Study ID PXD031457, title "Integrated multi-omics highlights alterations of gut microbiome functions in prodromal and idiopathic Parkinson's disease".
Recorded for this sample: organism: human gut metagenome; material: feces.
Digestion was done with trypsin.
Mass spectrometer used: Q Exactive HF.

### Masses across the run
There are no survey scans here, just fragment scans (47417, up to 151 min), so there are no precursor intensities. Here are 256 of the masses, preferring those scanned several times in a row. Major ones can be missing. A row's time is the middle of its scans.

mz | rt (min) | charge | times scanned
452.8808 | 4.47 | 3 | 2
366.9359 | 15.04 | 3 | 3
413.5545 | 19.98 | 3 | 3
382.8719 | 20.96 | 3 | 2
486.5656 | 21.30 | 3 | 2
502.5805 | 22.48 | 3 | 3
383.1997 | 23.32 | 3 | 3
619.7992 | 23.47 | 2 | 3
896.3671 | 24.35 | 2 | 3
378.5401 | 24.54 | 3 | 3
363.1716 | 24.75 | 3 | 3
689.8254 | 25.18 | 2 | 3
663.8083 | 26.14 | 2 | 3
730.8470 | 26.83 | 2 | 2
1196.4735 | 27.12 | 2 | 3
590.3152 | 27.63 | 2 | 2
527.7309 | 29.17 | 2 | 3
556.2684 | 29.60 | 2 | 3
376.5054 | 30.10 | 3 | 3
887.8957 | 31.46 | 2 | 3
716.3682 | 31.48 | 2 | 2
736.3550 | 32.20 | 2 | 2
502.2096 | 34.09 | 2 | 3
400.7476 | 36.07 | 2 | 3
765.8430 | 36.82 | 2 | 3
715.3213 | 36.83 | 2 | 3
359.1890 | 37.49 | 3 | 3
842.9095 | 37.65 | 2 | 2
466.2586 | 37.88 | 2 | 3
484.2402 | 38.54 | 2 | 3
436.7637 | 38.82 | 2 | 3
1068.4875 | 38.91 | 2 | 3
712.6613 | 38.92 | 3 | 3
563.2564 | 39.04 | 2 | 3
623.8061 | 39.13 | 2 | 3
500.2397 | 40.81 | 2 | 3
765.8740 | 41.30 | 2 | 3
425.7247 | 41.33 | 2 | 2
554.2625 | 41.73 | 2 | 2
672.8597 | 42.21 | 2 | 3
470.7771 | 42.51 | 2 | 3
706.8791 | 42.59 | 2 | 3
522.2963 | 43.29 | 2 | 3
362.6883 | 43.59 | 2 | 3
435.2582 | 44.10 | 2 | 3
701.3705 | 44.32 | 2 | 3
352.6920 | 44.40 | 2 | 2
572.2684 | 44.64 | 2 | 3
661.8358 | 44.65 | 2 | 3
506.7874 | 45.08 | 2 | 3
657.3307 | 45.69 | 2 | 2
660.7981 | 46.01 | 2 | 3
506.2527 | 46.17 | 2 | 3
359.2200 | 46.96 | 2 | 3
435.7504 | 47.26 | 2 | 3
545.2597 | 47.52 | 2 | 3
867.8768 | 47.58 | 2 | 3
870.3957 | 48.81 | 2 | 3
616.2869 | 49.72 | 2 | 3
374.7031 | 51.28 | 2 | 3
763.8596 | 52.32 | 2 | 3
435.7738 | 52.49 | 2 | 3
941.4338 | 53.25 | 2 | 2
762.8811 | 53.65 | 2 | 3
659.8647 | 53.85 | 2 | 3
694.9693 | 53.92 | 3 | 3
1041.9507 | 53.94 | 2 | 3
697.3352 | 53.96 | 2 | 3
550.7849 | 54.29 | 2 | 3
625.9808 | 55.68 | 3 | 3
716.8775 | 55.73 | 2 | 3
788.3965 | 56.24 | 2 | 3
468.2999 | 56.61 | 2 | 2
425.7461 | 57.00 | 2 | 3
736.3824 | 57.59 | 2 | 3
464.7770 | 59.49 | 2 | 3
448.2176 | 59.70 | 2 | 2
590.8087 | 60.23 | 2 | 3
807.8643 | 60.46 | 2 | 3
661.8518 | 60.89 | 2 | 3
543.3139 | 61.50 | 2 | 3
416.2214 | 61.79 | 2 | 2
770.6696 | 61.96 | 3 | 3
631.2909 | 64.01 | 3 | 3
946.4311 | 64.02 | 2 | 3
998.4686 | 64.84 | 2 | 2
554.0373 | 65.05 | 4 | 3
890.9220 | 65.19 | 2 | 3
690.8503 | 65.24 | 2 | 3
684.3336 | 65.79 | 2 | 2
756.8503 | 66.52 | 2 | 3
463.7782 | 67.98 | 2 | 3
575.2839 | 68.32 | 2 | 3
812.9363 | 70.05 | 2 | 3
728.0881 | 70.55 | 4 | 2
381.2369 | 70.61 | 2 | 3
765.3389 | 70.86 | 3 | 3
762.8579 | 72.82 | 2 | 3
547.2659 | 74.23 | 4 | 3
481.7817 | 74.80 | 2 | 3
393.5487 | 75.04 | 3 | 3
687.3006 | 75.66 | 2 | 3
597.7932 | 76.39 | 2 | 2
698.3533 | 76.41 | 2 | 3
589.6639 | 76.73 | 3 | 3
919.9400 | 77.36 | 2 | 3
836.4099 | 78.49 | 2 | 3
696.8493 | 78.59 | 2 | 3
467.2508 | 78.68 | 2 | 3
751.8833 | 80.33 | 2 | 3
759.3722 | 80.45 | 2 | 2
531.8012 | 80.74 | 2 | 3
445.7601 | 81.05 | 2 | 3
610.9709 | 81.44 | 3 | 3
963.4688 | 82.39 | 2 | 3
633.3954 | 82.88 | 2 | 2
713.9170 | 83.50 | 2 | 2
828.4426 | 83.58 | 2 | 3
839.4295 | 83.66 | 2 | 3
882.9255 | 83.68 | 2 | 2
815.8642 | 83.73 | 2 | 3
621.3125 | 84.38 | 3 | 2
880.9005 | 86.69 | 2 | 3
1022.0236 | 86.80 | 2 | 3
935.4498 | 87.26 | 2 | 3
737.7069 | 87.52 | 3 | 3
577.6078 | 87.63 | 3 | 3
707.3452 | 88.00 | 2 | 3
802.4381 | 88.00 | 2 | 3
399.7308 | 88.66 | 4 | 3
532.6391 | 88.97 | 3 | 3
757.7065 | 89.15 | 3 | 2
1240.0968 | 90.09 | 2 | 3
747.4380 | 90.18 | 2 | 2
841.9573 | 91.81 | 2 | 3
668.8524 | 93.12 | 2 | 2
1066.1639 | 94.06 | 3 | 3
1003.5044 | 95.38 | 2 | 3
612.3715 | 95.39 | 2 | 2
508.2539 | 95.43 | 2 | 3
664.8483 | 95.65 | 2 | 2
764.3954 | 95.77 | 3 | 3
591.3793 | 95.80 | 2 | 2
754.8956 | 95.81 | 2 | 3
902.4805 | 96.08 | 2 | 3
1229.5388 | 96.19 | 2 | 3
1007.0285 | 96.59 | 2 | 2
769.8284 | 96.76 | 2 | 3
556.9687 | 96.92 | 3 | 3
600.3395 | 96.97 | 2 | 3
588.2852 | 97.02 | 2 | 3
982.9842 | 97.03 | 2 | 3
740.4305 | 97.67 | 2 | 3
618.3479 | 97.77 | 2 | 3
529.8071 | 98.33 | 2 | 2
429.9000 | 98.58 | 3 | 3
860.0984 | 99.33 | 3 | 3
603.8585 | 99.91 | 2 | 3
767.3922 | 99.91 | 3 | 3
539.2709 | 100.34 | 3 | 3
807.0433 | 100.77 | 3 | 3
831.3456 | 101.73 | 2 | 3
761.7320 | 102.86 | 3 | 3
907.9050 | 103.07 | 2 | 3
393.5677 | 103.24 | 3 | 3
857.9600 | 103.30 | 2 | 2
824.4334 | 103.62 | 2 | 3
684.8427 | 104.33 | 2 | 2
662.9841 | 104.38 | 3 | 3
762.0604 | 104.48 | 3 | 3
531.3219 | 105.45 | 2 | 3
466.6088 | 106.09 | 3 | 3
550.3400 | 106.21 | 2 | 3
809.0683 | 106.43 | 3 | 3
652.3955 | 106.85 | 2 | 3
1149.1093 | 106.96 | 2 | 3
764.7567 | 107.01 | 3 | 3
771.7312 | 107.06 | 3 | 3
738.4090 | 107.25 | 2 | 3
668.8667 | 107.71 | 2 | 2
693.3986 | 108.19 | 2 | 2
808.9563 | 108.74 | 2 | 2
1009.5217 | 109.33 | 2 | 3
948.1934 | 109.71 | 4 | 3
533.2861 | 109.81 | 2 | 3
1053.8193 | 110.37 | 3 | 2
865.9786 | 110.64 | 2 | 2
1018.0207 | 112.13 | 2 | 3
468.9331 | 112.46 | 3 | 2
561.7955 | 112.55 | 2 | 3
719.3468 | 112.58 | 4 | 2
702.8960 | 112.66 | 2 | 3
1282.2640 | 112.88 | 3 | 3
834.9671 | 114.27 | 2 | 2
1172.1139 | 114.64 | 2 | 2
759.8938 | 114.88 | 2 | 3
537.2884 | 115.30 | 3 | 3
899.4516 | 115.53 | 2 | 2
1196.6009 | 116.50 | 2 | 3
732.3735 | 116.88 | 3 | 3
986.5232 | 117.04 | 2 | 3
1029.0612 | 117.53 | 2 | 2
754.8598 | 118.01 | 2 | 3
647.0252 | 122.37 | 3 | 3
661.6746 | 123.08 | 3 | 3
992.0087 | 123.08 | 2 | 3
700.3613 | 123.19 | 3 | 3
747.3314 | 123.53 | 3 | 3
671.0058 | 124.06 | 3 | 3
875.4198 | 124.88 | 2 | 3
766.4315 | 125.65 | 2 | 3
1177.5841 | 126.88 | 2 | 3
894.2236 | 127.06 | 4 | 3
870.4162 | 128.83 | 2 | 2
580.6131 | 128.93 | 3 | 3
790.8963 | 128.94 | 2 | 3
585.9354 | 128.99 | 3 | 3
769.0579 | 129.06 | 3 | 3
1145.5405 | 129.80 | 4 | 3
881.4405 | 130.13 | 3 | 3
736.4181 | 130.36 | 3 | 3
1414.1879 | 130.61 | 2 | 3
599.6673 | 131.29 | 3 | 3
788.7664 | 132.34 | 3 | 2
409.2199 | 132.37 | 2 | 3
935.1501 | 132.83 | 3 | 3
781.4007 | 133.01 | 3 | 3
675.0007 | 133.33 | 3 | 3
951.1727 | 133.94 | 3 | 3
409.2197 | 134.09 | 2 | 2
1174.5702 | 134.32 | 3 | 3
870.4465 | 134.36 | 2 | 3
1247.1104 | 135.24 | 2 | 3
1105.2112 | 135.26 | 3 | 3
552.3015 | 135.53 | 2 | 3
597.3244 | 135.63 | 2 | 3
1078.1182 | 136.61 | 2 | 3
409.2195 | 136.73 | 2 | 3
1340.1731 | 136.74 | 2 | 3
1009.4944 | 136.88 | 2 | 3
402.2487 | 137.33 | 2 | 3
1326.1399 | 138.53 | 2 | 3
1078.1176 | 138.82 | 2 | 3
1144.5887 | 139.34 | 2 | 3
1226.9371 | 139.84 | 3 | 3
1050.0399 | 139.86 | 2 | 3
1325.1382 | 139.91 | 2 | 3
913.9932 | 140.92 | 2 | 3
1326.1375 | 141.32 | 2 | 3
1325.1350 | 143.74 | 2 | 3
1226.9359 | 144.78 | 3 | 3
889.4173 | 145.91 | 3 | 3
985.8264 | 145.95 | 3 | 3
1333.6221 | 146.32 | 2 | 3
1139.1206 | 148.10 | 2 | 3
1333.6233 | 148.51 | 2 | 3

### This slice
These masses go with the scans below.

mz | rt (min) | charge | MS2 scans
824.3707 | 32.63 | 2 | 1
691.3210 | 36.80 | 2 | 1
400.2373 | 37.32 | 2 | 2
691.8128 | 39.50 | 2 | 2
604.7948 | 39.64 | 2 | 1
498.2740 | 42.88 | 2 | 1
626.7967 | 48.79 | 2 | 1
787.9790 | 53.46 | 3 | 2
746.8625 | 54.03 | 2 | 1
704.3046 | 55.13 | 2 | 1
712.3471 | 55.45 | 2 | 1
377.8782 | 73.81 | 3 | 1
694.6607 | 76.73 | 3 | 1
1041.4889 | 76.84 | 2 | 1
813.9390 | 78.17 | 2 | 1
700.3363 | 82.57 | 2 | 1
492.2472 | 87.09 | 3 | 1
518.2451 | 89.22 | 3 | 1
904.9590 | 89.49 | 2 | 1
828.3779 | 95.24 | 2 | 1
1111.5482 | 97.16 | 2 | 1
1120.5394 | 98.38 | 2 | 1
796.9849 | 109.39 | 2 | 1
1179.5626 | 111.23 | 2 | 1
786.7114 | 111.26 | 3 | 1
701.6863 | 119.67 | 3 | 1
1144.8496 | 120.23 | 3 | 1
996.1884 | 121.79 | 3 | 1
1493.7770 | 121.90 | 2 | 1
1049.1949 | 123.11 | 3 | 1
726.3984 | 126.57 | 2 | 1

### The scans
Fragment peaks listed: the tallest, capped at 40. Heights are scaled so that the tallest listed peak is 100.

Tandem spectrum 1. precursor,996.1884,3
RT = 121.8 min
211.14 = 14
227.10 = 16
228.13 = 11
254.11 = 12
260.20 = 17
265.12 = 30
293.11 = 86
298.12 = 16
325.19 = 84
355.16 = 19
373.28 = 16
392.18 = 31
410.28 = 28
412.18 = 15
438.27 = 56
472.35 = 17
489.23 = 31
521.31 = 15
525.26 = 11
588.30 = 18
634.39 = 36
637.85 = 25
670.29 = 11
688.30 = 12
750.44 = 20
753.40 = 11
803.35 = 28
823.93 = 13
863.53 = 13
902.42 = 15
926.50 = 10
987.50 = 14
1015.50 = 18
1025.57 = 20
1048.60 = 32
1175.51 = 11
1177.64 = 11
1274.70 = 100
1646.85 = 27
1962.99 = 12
Ion assignments:
260.20 y2
373.28 y3
472.35 y4
750.44 y6
863.53 y7
1048.60 y9
1177.64 y10
1274.70 y11
637.85 y11++
1646.85 y15
823.93 y15++
293.11 b2
392.18 b3
489.23 b4
588.30 b5
1025.57 b9
265.12 a2
211.14 internal PL
227.10 internal PE
228.13 internal LN
325.19 internal PLN
412.18 internal PEGQ
438.27 internal PLNI
521.31 internal PVPLN
525.26 internal PEGQL
634.39 internal PVPLNI
Leading candidate: YEVPVPLNIPSMPSSTPEGQLYDVLIK (prob. 99%)

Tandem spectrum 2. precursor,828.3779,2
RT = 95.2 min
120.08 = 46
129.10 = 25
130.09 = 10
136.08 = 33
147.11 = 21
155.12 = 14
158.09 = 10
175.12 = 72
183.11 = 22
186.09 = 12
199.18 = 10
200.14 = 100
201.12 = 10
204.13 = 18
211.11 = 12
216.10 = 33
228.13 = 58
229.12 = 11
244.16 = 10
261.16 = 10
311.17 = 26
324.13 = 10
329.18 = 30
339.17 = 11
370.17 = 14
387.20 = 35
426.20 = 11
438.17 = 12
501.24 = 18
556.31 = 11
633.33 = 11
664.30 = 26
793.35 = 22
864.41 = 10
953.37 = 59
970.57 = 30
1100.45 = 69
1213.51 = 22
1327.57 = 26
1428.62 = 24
Ion assignments:
175.12 y1
387.20 y3
501.24 y4
664.30 y5
793.35 y6
953.37 y7
1100.45 y8
1327.57 y10
1428.62 y11
228.13 b2
329.18 b3
556.31 b5
158.09 y1-NH3
370.17 y3-NH3
211.11 b2-NH3
311.17 b3-H2O
426.20 b4-NH3
200.14 a2
216.10 internal TN
261.16 internal LF
120.08 imm. F
136.08 imm. Y
Leading candidate: NLTNLFC(+57.02)EYNPDR (prob. 99%)

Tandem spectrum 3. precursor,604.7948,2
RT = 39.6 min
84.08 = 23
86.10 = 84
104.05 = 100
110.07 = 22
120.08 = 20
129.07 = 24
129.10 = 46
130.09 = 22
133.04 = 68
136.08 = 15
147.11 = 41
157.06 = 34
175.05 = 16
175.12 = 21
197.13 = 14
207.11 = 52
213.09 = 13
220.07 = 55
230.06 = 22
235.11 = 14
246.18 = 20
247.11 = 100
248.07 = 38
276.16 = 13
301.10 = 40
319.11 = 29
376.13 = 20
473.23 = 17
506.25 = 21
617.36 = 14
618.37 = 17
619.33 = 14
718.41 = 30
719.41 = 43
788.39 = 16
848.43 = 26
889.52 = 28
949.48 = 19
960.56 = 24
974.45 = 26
Ion assignments:
147.11 y1
276.16 y2
506.25 y4
619.33 y5
848.43 y8
949.48 y9
129.07 b2
129.10 y1-H2O
130.09 y1-NH3
84.08 imm. K-NH3
86.10 imm. L/I
104.05 imm. M
Leading candidate: AGMTGTALTEEK (prob. 99%)

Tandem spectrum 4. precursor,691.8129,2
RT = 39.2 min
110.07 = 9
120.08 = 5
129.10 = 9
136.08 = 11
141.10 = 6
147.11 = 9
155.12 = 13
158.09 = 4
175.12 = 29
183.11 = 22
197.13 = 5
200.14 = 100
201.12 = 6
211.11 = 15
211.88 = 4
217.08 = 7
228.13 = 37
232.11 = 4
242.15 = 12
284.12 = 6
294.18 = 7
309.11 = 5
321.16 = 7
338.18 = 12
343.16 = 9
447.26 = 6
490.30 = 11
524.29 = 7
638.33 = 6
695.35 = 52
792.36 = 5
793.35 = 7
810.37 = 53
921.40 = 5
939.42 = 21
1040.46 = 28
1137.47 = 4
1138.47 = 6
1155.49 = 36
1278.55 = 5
Ion assignments:
175.12 y1
338.18 y2
524.29 y4
638.33 y5
695.35 y6
810.37 y7
939.42 y8
1040.46 y9
1155.49 y10
228.13 b2
343.16 b3
158.09 y1-NH3
321.16 y2-NH3
792.36 y7-H2O
793.35 y7-NH3
921.40 y8-H2O
1138.47 y10-NH3
211.11 b2-NH3
200.14 a2
217.08 internal DT
136.08 imm. Y
Leading candidate: NLDTEN(+0.98)GNSVYR (prob. 99%)

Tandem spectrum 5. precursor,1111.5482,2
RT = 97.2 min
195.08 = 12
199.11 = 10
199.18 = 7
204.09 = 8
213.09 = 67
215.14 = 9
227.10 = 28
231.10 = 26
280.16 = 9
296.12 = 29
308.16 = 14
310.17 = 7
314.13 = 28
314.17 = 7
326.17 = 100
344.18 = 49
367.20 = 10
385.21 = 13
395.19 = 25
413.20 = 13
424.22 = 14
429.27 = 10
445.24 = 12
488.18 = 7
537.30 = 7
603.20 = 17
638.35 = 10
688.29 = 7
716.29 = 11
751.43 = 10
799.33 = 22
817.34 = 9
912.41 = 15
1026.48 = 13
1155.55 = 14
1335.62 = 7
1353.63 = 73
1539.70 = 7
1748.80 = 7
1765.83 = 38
Ion assignments:
310.17 y2
424.22 y3
537.30 y4
638.35 y5
751.43 y6
1026.48 y8
1155.55 y9
1353.63 y11
1765.83 y15
231.10 b2
344.18 b3
1335.62 y11-H2O
1748.80 y15-NH3
213.09 b2-H2O
326.17 b3-H2O
199.11 internal PT
215.14 internal TL
227.10 internal PE
296.12 internal PES-H2O
314.13 internal PES
385.21 internal SVPT
413.20 internal PESV
488.18 internal PTEC(+57.02)
603.20 internal PTEC(+57.02)D
716.29 internal PTEC(+57.02)DL
Leading candidate: ETLIPESVPTEC(+57.02)DLTINYK (prob. 99%)

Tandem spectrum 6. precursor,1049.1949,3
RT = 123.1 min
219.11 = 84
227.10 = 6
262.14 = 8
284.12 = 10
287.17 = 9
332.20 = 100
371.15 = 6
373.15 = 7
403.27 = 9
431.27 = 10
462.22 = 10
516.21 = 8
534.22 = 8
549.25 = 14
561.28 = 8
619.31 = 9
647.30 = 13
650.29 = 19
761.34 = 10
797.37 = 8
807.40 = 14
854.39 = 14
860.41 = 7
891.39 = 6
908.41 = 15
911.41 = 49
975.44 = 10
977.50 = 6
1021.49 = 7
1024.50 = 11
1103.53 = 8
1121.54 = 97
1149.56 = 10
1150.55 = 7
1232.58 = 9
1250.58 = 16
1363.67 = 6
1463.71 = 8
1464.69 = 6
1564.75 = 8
Ion assignments:
262.14 y2
462.22 y4
549.25 y5
650.29 y6
797.37 y7
854.39 y8
911.41 y9
1024.50 y10
1121.54 y11
561.28 y11++
1250.58 y12
1363.67 y13
1564.75 y15
219.11 b2
332.20 b3
431.27 b4
1103.53 y11-H2O
1232.58 y12-H2O
403.27 a4
227.10 internal PE
284.12 internal PEG
534.22 internal PEGSY
647.30 internal PEGSYI
Leading candidate: AFLVPEGSYINFLQSNLEPIGGFTSAEDK via the M+2 peak (prob. 98%)

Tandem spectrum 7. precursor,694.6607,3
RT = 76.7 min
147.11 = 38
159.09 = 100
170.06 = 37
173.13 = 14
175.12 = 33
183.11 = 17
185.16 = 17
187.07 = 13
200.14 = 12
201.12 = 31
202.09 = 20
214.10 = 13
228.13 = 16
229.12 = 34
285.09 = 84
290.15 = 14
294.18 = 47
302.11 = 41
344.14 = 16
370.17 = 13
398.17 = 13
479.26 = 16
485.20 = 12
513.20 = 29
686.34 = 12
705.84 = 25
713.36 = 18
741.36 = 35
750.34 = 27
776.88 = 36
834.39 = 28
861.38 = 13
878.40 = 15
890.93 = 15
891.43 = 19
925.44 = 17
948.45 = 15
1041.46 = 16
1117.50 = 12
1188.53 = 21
Ion assignments:
147.11 y1
294.18 y2
479.26 y4
713.36 y6
925.44 y8
705.84 y13++
741.36 y14++
776.88 y15++
834.39 y16++
890.93 y17++
948.45 y18++
302.11 b2
187.07 internal DA
201.12 internal DL-CO
229.12 internal DL
344.14 internal DLD
159.09 imm. W
891.43 y17++ 13C
Leading candidate: WDLDAAGSQGRPDYAGQFK (prob. 99%)

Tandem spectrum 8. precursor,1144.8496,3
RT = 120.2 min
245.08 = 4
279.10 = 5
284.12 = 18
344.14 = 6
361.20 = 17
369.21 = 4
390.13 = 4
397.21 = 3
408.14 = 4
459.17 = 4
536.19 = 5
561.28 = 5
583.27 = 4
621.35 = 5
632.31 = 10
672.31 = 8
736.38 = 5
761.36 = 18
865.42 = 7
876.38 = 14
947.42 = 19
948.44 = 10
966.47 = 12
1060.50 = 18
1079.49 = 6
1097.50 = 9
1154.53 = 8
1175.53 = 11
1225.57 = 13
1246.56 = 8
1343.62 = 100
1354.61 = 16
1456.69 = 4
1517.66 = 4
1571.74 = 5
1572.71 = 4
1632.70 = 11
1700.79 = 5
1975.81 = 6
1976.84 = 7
Ion assignments:
361.20 y2
561.28 y4
632.31 y5
761.36 y6
876.38 y7
947.42 y8
1060.50 y9
1175.53 y10
1246.56 y11
1343.62 y12
672.31 y12++
1456.69 y13
1571.74 y14
1700.79 y15
621.35 b5
736.38 b6
865.42 b7
966.47 b8
1097.50 b9
1154.53 b10
1225.57 b11
1354.61 b12
1517.66 b13
1632.70 b14
1975.81 b17
1079.49 b9-H2O
245.08 internal DE
279.10 internal YD
284.12 internal PAD
390.13 internal EYD-H2O
397.21 internal DIPA
408.14 internal EYD
459.17 internal DVED
583.27 internal PADLAD
Leading candidate: AILWHDETMGAEYDVEDIPADLADEAAEWR via the M+1 peak (prob. 99%)

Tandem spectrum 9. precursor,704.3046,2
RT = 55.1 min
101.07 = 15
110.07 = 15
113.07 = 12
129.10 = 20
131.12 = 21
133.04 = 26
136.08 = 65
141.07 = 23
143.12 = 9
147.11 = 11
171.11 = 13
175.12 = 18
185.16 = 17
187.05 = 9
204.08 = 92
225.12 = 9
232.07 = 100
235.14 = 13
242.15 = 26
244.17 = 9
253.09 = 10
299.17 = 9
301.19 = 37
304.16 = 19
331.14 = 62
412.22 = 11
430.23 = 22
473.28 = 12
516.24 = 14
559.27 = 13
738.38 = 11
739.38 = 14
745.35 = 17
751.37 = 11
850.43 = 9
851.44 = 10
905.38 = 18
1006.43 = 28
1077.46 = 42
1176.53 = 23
Ion assignments:
147.11 y1
244.17 y2
301.19 y3
430.23 y4
559.27 y5
745.35 y6
905.38 y7
1006.43 y8
1077.46 y9
1176.53 y10
232.07 b2
331.14 b3
129.10 y1-H2O
412.22 y4-H2O
133.04 a1
204.08 a2
143.12 internal AV-CO
171.11 internal AV
242.15 internal AVA
Leading candidate: C(+57.02)AVATC(+57.02)WEEGPK (prob. 99%)

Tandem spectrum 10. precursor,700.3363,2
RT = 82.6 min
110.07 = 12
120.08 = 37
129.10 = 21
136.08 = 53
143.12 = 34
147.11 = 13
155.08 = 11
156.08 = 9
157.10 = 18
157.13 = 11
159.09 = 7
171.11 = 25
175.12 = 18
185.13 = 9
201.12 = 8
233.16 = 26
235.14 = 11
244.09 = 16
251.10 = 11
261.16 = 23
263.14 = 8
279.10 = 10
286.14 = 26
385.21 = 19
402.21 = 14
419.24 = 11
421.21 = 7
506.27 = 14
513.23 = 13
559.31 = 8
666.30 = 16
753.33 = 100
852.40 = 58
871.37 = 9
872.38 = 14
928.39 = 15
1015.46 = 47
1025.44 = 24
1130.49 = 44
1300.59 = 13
Ion assignments:
175.12 y1
419.24 y3
506.27 y4
666.30 y5
753.33 y6
852.40 y7
1015.46 y8
1130.49 y9
1300.59 y11
157.10 b2
385.21 b4
402.21 y3-NH3
129.10 a2
143.12 internal GL-CO
171.11 internal GL
235.14 internal YV-CO
251.10 internal N(+0.98)Y-CO
263.14 internal YV
279.10 internal N(+0.98)Y
286.14 internal GLN(+0.98)
120.08 imm. F
136.08 imm. Y
Leading candidate: VGLN(+0.98)YVSC(+57.02)SPFR (prob. 99%)

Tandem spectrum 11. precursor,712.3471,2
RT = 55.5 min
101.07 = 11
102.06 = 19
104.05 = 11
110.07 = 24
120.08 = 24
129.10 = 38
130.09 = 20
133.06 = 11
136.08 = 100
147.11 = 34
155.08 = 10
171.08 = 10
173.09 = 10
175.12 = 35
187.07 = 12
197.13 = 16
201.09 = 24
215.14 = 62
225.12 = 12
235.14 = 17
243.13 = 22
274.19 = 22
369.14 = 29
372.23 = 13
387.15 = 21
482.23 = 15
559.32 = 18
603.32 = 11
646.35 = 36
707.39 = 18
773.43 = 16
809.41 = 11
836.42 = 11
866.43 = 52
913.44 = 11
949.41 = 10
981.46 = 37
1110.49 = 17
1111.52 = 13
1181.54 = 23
Ion assignments:
175.12 y1
707.39 y6
836.42 y7
187.07 b2
603.32 y5-NH3
102.06 a1
101.07 imm. Q
120.08 imm. F
Leading candidate: EGVNSTESGLQFR (prob. 50%); else other (prob. 50%)

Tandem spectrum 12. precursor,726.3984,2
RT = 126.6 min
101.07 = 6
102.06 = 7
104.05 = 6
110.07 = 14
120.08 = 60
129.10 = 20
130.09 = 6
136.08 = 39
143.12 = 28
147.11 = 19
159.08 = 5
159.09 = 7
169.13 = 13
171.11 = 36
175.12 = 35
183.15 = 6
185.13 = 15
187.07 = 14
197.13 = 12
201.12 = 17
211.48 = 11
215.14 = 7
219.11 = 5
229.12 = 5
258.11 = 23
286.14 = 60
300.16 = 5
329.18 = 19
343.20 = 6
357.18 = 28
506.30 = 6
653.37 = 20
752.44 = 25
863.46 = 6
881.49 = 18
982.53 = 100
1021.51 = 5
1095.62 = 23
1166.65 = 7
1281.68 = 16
Ion assignments:
175.12 y1
506.30 y4
653.37 y5
752.44 y6
881.49 y7
982.53 y8
1095.62 y9
1166.65 y10
1281.68 y11
171.11 b2
286.14 b3
357.18 b4
143.12 a2
329.18 a4
159.08 internal AD-CO
185.13 internal AI
187.07 internal AD
197.13 internal IT-H2O
201.12 internal EV-CO
215.14 internal IT
219.11 internal FA
229.12 internal EV
258.11 internal ADA
300.16 internal DAI
102.06 imm. E
120.08 imm. F
Leading candidate: VADAITEVFALFR (prob. 99%)

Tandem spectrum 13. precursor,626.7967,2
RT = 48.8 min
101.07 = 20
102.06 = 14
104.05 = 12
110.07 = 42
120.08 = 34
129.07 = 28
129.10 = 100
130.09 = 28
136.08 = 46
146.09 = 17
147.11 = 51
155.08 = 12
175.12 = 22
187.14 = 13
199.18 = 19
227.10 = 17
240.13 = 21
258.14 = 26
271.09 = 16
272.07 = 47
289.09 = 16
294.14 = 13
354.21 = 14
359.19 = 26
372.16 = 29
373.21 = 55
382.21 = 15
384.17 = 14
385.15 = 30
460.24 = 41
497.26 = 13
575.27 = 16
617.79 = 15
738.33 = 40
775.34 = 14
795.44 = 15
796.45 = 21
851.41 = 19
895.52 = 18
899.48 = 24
Ion assignments:
147.11 y1
373.21 y3
460.24 y4
575.27 y5
738.33 y6
851.41 y7
289.09 b2
129.10 y1-H2O
130.09 y1-NH3
258.14 y2-H2O
271.09 b2-H2O
272.07 b2-NH3
384.17 b3-H2O
385.15 b3-NH3
497.26 b4-H2O
775.34 b6-H2O
101.07 a1
617.79 precursor-H2O++
227.10 internal PE
102.06 imm. E
136.08 imm. Y
Leading candidate: QC(+57.02)LIYDSPEK (prob. 99%)

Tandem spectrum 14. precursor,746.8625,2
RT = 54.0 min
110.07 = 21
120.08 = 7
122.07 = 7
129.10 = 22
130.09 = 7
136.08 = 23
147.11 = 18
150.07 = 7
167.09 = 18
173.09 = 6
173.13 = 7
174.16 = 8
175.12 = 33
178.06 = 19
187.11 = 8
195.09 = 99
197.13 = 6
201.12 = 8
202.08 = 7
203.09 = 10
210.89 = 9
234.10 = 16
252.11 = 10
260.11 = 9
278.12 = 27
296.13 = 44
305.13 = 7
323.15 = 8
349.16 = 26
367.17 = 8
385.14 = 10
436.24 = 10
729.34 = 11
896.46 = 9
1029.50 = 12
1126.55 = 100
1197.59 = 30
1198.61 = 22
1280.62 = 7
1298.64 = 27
Ion assignments:
175.12 y1
1029.50 y9
1126.55 y10
1197.59 y11
1298.64 y12
195.09 b2
296.13 b3
367.17 b4
1280.62 y12-H2O
278.12 b3-H2O
349.16 b4-H2O
167.09 a2
173.09 internal TA
110.07 imm. H
136.08 imm. Y
Leading candidate: GHTAPGYYSALAER (prob. 90%)

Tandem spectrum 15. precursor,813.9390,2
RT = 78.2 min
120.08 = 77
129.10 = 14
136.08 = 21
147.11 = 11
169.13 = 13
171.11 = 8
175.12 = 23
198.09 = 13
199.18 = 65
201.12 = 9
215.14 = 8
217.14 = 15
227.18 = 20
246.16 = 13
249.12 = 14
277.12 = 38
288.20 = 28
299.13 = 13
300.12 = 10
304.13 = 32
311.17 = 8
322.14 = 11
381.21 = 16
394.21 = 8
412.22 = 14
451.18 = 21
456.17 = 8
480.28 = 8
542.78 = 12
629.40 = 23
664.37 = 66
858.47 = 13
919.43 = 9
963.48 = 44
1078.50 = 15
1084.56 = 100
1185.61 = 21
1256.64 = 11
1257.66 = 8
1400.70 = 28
Ion assignments:
175.12 y1
288.20 y2
629.40 y5
858.47 y7
1084.56 y9
542.78 y9++
1185.61 y10
1256.64 y11
1400.70 y13
227.18 b2
199.18 a2
456.17 internal PEND
Leading candidate: LIGSATPENDIVEIR (prob. 99%)

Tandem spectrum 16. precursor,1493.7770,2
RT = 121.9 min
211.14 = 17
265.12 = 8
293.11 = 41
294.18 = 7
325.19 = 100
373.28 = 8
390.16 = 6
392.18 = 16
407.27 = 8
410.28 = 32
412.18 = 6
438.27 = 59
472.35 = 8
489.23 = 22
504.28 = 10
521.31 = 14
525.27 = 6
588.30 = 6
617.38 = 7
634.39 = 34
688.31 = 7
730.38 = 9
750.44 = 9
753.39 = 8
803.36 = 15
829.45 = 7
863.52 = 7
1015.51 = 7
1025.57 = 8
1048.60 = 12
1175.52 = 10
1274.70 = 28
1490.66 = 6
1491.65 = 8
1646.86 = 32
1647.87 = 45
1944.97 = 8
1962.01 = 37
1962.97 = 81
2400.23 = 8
Same neutral mass as scan 1, at another charge and at about the same time. Shared peaks include scan 1's b9, y3, y4, y6, y7, y9, y11 and y15.
Ion assignments:
373.28 y3
472.35 y4
750.44 y6
863.52 y7
1048.60 y9
1274.70 y11
1646.86 y15
293.11 b2
392.18 b3
489.23 b4
588.30 b5
1025.57 b9
1944.97 y18-NH3
265.12 a2
294.18 internal PVP
325.19 internal PLN
412.18 internal PEGQ
438.27 internal PLNI
521.31 internal PVPLN
525.27 internal PEGQL
634.39 internal PVPLNI
1647.87 y15 13C
Leading candidate: YEVPVPLNIPSMPSSTPEGQLYDVLIK (prob. 90%)

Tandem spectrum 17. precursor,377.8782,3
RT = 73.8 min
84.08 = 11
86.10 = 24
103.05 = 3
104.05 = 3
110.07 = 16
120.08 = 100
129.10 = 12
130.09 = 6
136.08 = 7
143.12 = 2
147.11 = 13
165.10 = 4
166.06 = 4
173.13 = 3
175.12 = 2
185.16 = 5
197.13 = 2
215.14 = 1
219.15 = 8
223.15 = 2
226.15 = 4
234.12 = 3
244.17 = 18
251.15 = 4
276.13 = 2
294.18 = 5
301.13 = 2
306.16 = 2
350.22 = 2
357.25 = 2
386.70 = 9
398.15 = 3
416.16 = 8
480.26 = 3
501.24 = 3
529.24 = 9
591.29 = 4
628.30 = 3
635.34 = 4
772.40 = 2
Ion assignments:
147.11 y1
244.17 y2
357.25 y3
635.34 y5
772.40 y6
386.70 y6++
129.10 y1-H2O
130.09 y1-NH3
226.15 y2-H2O
219.15 a2
223.15 internal IH-CO
251.15 internal IH
301.13 internal HY
350.22 internal VIH
416.16 internal HYD
529.24 internal IHYD
84.08 imm. K-NH3
86.10 imm. L/I
110.07 imm. H
120.08 imm. F
136.08 imm. Y
Leading candidate: FVIHYDIPK (prob. 99%)

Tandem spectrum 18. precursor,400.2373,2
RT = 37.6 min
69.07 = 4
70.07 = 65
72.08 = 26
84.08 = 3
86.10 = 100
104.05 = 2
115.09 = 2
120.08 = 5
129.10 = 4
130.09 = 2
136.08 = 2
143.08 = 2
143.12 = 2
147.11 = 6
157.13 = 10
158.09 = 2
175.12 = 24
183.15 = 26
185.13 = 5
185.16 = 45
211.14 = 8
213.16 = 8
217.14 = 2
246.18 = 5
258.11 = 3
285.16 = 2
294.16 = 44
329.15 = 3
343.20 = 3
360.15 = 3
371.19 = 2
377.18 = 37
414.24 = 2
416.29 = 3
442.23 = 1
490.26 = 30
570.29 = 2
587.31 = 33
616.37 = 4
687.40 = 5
Ion assignments:
175.12 y1
377.18 y3
490.26 y4
587.31 y5
294.16 y5++
213.16 b2
158.09 y1-NH3
360.15 y3-NH3
570.29 y5-NH3
285.16 y5-H2O++
185.16 a2
183.15 internal PL-CO
211.14 internal PL
70.07 imm. P
72.08 imm. V
86.10 imm. L/I
Leading candidate: LVPLSDR (prob. 60%); else other (prob. 40%)

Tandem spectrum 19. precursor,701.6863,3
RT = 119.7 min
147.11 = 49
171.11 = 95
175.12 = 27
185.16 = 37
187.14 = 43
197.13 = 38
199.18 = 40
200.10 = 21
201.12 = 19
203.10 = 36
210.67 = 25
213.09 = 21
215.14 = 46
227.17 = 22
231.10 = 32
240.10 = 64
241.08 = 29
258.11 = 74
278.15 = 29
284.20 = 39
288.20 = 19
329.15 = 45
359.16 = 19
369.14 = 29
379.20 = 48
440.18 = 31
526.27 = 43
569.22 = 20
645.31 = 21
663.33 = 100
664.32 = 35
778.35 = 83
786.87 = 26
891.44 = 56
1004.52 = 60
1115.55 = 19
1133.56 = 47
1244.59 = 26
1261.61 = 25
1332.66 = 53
Ion assignments:
147.11 y1
278.15 y2
379.20 y3
526.27 y4
663.33 y5
778.35 y6
891.44 y7
1004.52 y8
1133.56 y9
1261.61 y10
1332.66 y11
171.11 b2
284.20 b3
645.31 y5-H2O
1115.55 y9-H2O
1244.59 y10-NH3
786.87 y13-NH3++
187.14 internal LT-CO
197.13 internal LT-H2O
199.18 internal IL-CO
200.10 internal AQ
203.10 internal TE-CO
213.09 internal TE-H2O
215.14 internal LT
227.17 internal IL
231.10 internal TE
240.10 internal EQ-H2O
258.11 internal EQ
329.15 internal QEA
359.16 internal TEQ
Leading candidate: GILTEQEAQELIDHFTMK (prob. 99%)

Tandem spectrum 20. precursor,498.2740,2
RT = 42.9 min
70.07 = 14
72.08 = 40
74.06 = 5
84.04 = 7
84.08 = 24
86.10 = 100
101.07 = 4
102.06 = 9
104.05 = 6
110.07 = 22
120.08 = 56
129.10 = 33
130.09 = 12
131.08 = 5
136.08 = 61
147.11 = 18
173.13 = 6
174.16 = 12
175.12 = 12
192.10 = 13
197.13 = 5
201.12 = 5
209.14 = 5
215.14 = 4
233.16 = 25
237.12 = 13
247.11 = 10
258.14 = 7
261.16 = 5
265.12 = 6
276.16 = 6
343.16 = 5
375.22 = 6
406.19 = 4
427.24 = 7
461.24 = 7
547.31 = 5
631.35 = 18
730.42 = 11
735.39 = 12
Ion assignments:
147.11 y1
276.16 y2
375.22 y3
547.31 y5
735.39 y7
261.16 b2
129.10 y1-H2O
130.09 y1-NH3
258.14 y2-H2O
233.16 a2
72.08 imm. V
74.06 imm. T
84.04 imm. E-H2O
84.08 imm. K-NH3
86.10 imm. L/I
102.06 imm. E
120.08 imm. F
Leading candidate: LFTSTAVEK (prob. 99%)

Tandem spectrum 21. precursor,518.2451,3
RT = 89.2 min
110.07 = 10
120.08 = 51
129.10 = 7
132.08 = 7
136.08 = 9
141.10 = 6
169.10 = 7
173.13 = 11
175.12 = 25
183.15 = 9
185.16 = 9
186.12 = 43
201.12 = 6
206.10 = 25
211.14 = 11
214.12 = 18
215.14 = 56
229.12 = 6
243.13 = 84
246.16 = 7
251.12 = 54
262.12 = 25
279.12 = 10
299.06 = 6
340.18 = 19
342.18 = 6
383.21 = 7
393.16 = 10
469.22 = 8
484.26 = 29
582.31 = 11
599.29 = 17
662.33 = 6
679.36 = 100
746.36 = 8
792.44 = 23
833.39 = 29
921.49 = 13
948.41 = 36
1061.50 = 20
Ion assignments:
175.12 y1
246.16 y2
383.21 y3
484.26 y4
599.29 y5
746.36 y6
833.39 y7
948.41 y8
1061.50 y9
279.12 b2
393.16 b3
251.12 a2
110.07 imm. H
120.08 imm. F
Leading candidate: MFNVIDSFDTHAR (prob. 99%)

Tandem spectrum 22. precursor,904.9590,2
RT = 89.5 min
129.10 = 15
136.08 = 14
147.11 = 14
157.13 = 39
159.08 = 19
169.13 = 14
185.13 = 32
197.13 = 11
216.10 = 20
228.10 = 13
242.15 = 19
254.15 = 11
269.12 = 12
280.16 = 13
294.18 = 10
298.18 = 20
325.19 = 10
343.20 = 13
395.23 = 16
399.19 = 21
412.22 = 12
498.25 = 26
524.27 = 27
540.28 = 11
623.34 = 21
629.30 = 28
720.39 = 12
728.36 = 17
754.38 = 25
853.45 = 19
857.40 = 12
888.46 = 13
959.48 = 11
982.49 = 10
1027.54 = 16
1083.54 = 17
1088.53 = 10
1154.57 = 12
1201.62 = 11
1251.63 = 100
Ion assignments:
147.11 y1
294.18 y2
395.23 y3
524.27 y4
623.34 y5
754.38 y6
853.45 y7
982.49 y8
1083.54 y9
1154.57 y10
1251.63 y11
185.13 b2
242.15 b3
343.20 b4
129.10 y1-H2O
325.19 b4-H2O
412.22 b5-H2O
540.28 b6-H2O
157.13 a2
159.08 internal GT
216.10 internal SQ
399.19 internal PATE
498.25 internal PATEV
629.30 internal PATEVM
Leading candidate: ALGTSQPATEVMVETFK (prob. 99%)

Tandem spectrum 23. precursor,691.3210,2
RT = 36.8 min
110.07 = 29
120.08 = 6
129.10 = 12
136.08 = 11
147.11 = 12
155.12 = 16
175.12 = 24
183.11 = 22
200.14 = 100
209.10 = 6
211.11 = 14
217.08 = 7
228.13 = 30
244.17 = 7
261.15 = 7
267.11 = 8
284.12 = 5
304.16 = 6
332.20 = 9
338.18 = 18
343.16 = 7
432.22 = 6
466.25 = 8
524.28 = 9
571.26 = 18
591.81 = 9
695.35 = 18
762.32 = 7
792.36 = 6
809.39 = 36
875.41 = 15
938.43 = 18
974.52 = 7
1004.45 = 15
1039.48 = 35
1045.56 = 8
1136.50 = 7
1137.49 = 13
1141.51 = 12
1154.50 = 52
Against scan 4, this peptide measures about 0.98 Da lighter. The peaks in common include that scan's b2, b3, y1, y2, y4 and y6. Shifted by that mass: that scan's y7 to 809.39, y8 to 938.43, y9 to 1039.48, y10 to 1154.50.
Ion assignments:
175.12 y1
338.18 y2
524.28 y4
695.35 y6
809.39 y7
938.43 y8
1039.48 y9
1154.50 y10
228.13 b2
343.16 b3
792.36 y7-NH3
1136.50 y10-H2O
211.11 b2-NH3
200.14 a2
217.08 internal DT
136.08 imm. Y
Leading candidate: NLDTENGNSVYR (prob. 99%)

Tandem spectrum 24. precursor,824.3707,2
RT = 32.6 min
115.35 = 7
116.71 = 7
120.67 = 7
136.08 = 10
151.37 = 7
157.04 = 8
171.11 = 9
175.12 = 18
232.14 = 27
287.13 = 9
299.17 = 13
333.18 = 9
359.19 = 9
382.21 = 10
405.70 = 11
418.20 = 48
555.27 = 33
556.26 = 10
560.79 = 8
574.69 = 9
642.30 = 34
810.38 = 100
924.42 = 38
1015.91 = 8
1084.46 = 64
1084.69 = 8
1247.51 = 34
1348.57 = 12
Ion assignments:
175.12 y1
232.14 y2
418.20 y4
555.27 y5
642.30 y6
810.38 y8
405.70 y8++
924.42 y9
1084.46 y10
1247.51 y11
1348.57 y12
171.11 b2
299.17 b3
382.21 b4-H2O
287.13 internal GQT
136.08 imm. Y
Leading candidate: LGQTYC(+57.02)NPASHGEGR via the M+1 peak (prob. 99%)

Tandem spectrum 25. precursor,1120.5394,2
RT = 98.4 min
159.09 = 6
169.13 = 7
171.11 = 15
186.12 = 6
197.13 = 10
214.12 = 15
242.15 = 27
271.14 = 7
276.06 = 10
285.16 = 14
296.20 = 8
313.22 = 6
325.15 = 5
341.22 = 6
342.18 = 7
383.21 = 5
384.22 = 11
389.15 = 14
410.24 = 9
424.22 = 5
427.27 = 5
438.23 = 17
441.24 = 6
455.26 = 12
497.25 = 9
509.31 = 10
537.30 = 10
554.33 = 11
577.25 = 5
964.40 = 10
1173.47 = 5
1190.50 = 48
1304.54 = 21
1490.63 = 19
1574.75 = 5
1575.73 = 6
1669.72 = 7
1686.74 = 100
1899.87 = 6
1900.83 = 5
Ion assignments:
577.25 y4
964.40 y7
1190.50 y9
1304.54 y10
1490.63 y11
1686.74 y13
1899.87 y15
171.11 b2
242.15 b3
341.22 b4
455.26 b5
554.33 b6
1173.47 y9-NH3
1669.72 y13-NH3
438.23 b5-NH3
537.30 b6-NH3
313.22 a4
427.27 a5
169.13 internal VP-CO
186.12 internal VN-CO
197.13 internal VP
214.12 internal VN
285.16 internal AVN
296.20 internal VPV
383.21 internal PVW
384.22 internal AVNV
410.24 internal VNVP
497.25 internal PVWN
159.09 imm. W
Leading candidate: GIAVNVPVWNPENC(+57.02)IQC(+57.02)NR (prob. 99%)

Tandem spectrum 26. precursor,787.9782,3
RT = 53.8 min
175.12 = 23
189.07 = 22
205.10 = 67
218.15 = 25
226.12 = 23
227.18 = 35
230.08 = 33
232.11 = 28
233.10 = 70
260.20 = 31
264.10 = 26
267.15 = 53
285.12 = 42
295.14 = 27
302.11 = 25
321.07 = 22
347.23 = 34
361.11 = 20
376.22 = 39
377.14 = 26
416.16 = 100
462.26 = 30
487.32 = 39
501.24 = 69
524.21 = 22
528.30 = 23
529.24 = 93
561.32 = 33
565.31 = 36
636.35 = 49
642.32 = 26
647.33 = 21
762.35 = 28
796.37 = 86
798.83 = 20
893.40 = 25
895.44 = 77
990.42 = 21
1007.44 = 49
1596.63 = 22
Ion assignments:
647.33 y5
762.35 y6
893.40 y7
1007.44 y8
1596.63 y14
798.83 y14++
189.07 b2
990.42 y8-NH3
Leading candidate: GMGTC(+57.02)C(+57.02)VSGC(+57.02)GDINMDEENKK (prob. 90%)

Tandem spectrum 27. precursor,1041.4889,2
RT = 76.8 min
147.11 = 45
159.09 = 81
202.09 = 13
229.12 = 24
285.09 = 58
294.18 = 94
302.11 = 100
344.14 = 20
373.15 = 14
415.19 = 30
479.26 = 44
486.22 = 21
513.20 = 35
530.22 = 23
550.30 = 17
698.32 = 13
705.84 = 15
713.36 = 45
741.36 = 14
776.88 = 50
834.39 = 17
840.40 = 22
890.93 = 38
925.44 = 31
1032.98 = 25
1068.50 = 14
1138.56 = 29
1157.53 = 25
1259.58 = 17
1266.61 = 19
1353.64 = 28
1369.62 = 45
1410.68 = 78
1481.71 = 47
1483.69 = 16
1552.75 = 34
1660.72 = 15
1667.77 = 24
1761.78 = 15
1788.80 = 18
The same neutral mass as scan 7, at another charge and at about the same time. Shared peaks include that scan's y4, y6, y8, y13++, y14++, y15++, y16++ and y17++.
Ion assignments:
147.11 y1
294.18 y2
479.26 y4
550.30 y5
713.36 y6
925.44 y8
1138.56 y10
1266.61 y11
1353.64 y12
1410.68 y13
705.84 y13++
1481.71 y14
741.36 y14++
1552.75 y15
776.88 y15++
1667.77 y16
834.39 y16++
890.93 y17++
302.11 b2
530.22 b4
1157.53 b11
1369.62 b13
1660.72 b16
1788.80 b17
1032.98 precursor-NH3++
229.12 internal DL
344.14 internal DLD
159.09 imm. W
Leading candidate: WDLDAAGSQGRPDYAGQFK (prob. 99%)

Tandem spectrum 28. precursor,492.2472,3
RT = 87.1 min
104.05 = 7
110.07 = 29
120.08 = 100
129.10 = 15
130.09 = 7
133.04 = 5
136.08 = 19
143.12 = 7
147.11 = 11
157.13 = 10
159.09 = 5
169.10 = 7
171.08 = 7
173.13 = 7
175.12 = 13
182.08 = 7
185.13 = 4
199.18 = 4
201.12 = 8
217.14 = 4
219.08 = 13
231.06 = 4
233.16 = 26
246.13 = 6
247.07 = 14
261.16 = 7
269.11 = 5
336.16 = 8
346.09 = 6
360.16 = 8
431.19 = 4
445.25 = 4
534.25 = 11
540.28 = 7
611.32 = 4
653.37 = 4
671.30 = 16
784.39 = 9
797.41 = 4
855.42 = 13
Ion assignments:
175.12 y1
534.25 y4
671.30 y5
336.16 y5++
784.39 y6
855.42 y7
261.16 b2
233.16 a2
157.13 internal LA-CO
185.13 internal LA
219.08 internal DM-CO
247.07 internal DM
360.16 internal IDM
431.19 internal DMLA
104.05 imm. M
110.07 imm. H
120.08 imm. F
Leading candidate: FIDMLALHNMNR (prob. 99%)

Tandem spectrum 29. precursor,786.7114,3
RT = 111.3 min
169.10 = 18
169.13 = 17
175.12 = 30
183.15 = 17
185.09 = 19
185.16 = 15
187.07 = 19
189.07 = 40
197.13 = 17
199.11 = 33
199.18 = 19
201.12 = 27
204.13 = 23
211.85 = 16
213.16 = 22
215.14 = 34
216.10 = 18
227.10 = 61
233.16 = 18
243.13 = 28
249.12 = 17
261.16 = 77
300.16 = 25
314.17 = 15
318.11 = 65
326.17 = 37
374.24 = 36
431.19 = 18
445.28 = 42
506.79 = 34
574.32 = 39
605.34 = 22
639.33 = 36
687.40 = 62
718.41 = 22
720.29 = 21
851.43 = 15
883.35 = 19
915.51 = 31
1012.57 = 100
Ion assignments:
204.13 y2
261.16 y3
374.24 y4
445.28 y5
574.32 y6
687.40 y7
915.51 y9
1012.57 y10
506.79 y10++
189.07 b2
318.11 b3
431.19 b4
720.29 b7
883.35 b8
185.16 internal VL-CO
187.07 internal GE
199.11 internal PE-CO
201.12 internal LS
213.16 internal VL
215.14 internal EL-CO
216.10 internal TN
227.10 internal PE
243.13 internal EL
249.12 internal FT
300.16 internal GEL
314.17 internal LEA
326.17 internal PEV
639.33 internal PEVLEA
Leading candidate: MGELSSDYFTTNPEVLEAIGGK (prob. 99%)

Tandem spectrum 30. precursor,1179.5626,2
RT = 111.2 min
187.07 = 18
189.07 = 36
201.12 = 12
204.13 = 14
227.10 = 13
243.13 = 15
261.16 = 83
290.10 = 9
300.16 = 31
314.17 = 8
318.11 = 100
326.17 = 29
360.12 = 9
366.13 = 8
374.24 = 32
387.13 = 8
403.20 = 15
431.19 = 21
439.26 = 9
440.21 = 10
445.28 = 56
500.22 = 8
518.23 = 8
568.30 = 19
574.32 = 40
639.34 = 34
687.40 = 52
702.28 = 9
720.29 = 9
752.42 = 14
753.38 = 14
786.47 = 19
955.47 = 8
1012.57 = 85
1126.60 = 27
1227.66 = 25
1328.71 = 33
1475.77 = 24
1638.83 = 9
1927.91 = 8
Same neutral mass as scan 29, in a different charge state and at about the same time. Recurring here: scan 29's b7, y2, y3, y4, y5, y6, y7 and y10.
Ion assignments:
204.13 y2
261.16 y3
374.24 y4
445.28 y5
574.32 y6
687.40 y7
786.47 y8
1012.57 y10
1126.60 y11
1227.66 y12
1328.71 y13
1475.77 y14
1638.83 y15
189.07 b2
318.11 b3
431.19 b4
518.23 b5
720.29 b7
955.47 y18-H2O++
500.22 b5-H2O
702.28 b7-H2O
187.07 internal GE
201.12 internal LS
227.10 internal PE
243.13 internal EL
290.10 internal SSD
300.16 internal GEL
314.17 internal LEA
326.17 internal PEV
366.13 internal SDY
439.26 internal PEVL
440.21 internal NPEV
568.30 internal PEVLE
639.34 internal PEVLEA
Leading candidate: MGELSSDYFTTNPEVLEAIGGK (prob. 99%)

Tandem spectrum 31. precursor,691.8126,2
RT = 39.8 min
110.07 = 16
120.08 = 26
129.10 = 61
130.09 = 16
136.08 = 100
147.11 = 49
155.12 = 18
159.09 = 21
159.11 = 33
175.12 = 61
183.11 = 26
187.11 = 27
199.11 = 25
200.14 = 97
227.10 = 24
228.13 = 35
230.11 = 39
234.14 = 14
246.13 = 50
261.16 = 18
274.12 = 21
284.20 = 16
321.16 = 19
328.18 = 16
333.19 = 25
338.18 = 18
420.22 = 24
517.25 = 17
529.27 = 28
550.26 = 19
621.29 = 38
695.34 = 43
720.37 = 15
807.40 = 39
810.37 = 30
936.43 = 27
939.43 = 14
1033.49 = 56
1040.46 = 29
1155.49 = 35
Same precursor as scan 4. The peaks in common include scan 4's b2, y1, y2, y6, y7, y9 and y10.
Ion assignments:
175.12 y1
338.18 y2
695.34 y6
810.37 y7
1040.46 y9
1155.49 y10
228.13 b2
321.16 y2-NH3
420.22 y3-NH3
621.29 y5-NH3
200.14 a2
159.11 internal SV-CO
187.11 internal SV
136.08 imm. Y
Leading candidate: NLDTEN(+0.98)GNSVYR (prob. 99%)

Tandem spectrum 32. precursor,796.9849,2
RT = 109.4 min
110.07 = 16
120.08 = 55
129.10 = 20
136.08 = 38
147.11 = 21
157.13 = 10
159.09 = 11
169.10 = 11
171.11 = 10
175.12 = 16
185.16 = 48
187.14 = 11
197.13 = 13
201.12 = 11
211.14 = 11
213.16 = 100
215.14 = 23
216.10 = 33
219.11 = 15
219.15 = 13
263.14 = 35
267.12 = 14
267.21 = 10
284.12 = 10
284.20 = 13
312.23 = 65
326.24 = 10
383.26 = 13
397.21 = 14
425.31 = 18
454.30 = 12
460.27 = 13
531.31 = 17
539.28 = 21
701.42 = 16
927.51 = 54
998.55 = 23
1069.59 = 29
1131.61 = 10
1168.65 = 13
Ion assignments:
147.11 y1
531.31 y5
701.42 y7
927.51 y9
998.55 y10
1069.59 y11
1168.65 y12
213.16 b2
312.23 b3
425.31 b4
129.10 y1-H2O
185.16 a2
169.10 internal AP
171.11 internal VA
284.12 internal PEG
284.20 internal LVA
326.24 internal LVL
383.26 internal VLVA
397.21 internal PEGI
539.28 internal PEGIAA
Leading candidate: VLVLVAAPEGIAALEK (prob. 99%)

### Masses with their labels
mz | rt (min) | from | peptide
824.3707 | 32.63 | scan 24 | LGQTYC(+57.02)NPASHGEGR via the M+1 peak
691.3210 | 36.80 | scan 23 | NLDTENGNSVYR
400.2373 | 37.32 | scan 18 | LVPLSDR (uncertain)
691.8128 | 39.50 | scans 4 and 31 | NLDTEN(+0.98)GNSVYR
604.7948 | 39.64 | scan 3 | AGMTGTALTEEK
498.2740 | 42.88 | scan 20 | LFTSTAVEK
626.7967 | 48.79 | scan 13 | QC(+57.02)LIYDSPEK
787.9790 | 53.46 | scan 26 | GMGTC(+57.02)C(+57.02)VSGC(+57.02)GDINMDEENKK
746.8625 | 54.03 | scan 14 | GHTAPGYYSALAER
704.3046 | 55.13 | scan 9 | C(+57.02)AVATC(+57.02)WEEGPK
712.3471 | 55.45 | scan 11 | EGVNSTESGLQFR (only a guess)
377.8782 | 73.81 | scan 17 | FVIHYDIPK
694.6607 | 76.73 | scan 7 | WDLDAAGSQGRPDYAGQFK
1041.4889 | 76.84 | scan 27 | WDLDAAGSQGRPDYAGQFK
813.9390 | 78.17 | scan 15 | LIGSATPENDIVEIR
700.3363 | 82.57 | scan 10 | VGLN(+0.98)YVSC(+57.02)SPFR
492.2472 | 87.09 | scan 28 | FIDMLALHNMNR
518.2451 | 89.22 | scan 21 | MFNVIDSFDTHAR
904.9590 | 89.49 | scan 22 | ALGTSQPATEVMVETFK
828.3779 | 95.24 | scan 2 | NLTNLFC(+57.02)EYNPDR
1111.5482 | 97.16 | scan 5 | ETLIPESVPTEC(+57.02)DLTINYK
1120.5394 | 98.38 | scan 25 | GIAVNVPVWNPENC(+57.02)IQC(+57.02)NR
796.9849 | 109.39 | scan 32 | VLVLVAAPEGIAALEK
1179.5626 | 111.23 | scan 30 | MGELSSDYFTTNPEVLEAIGGK
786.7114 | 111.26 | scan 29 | MGELSSDYFTTNPEVLEAIGGK
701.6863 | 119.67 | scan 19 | GILTEQEAQELIDHFTMK
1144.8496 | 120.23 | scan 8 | AILWHDETMGAEYDVEDIPADLADEAAEWR via the M+1 peak
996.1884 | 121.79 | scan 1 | YEVPVPLNIPSMPSSTPEGQLYDVLIK
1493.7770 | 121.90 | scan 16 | YEVPVPLNIPSMPSSTPEGQLYDVLIK
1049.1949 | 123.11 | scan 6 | AFLVPEGSYINFLQSNLEPIGGFTSAEDK via the M+2 peak
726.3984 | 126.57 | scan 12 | VADAITEVFALFR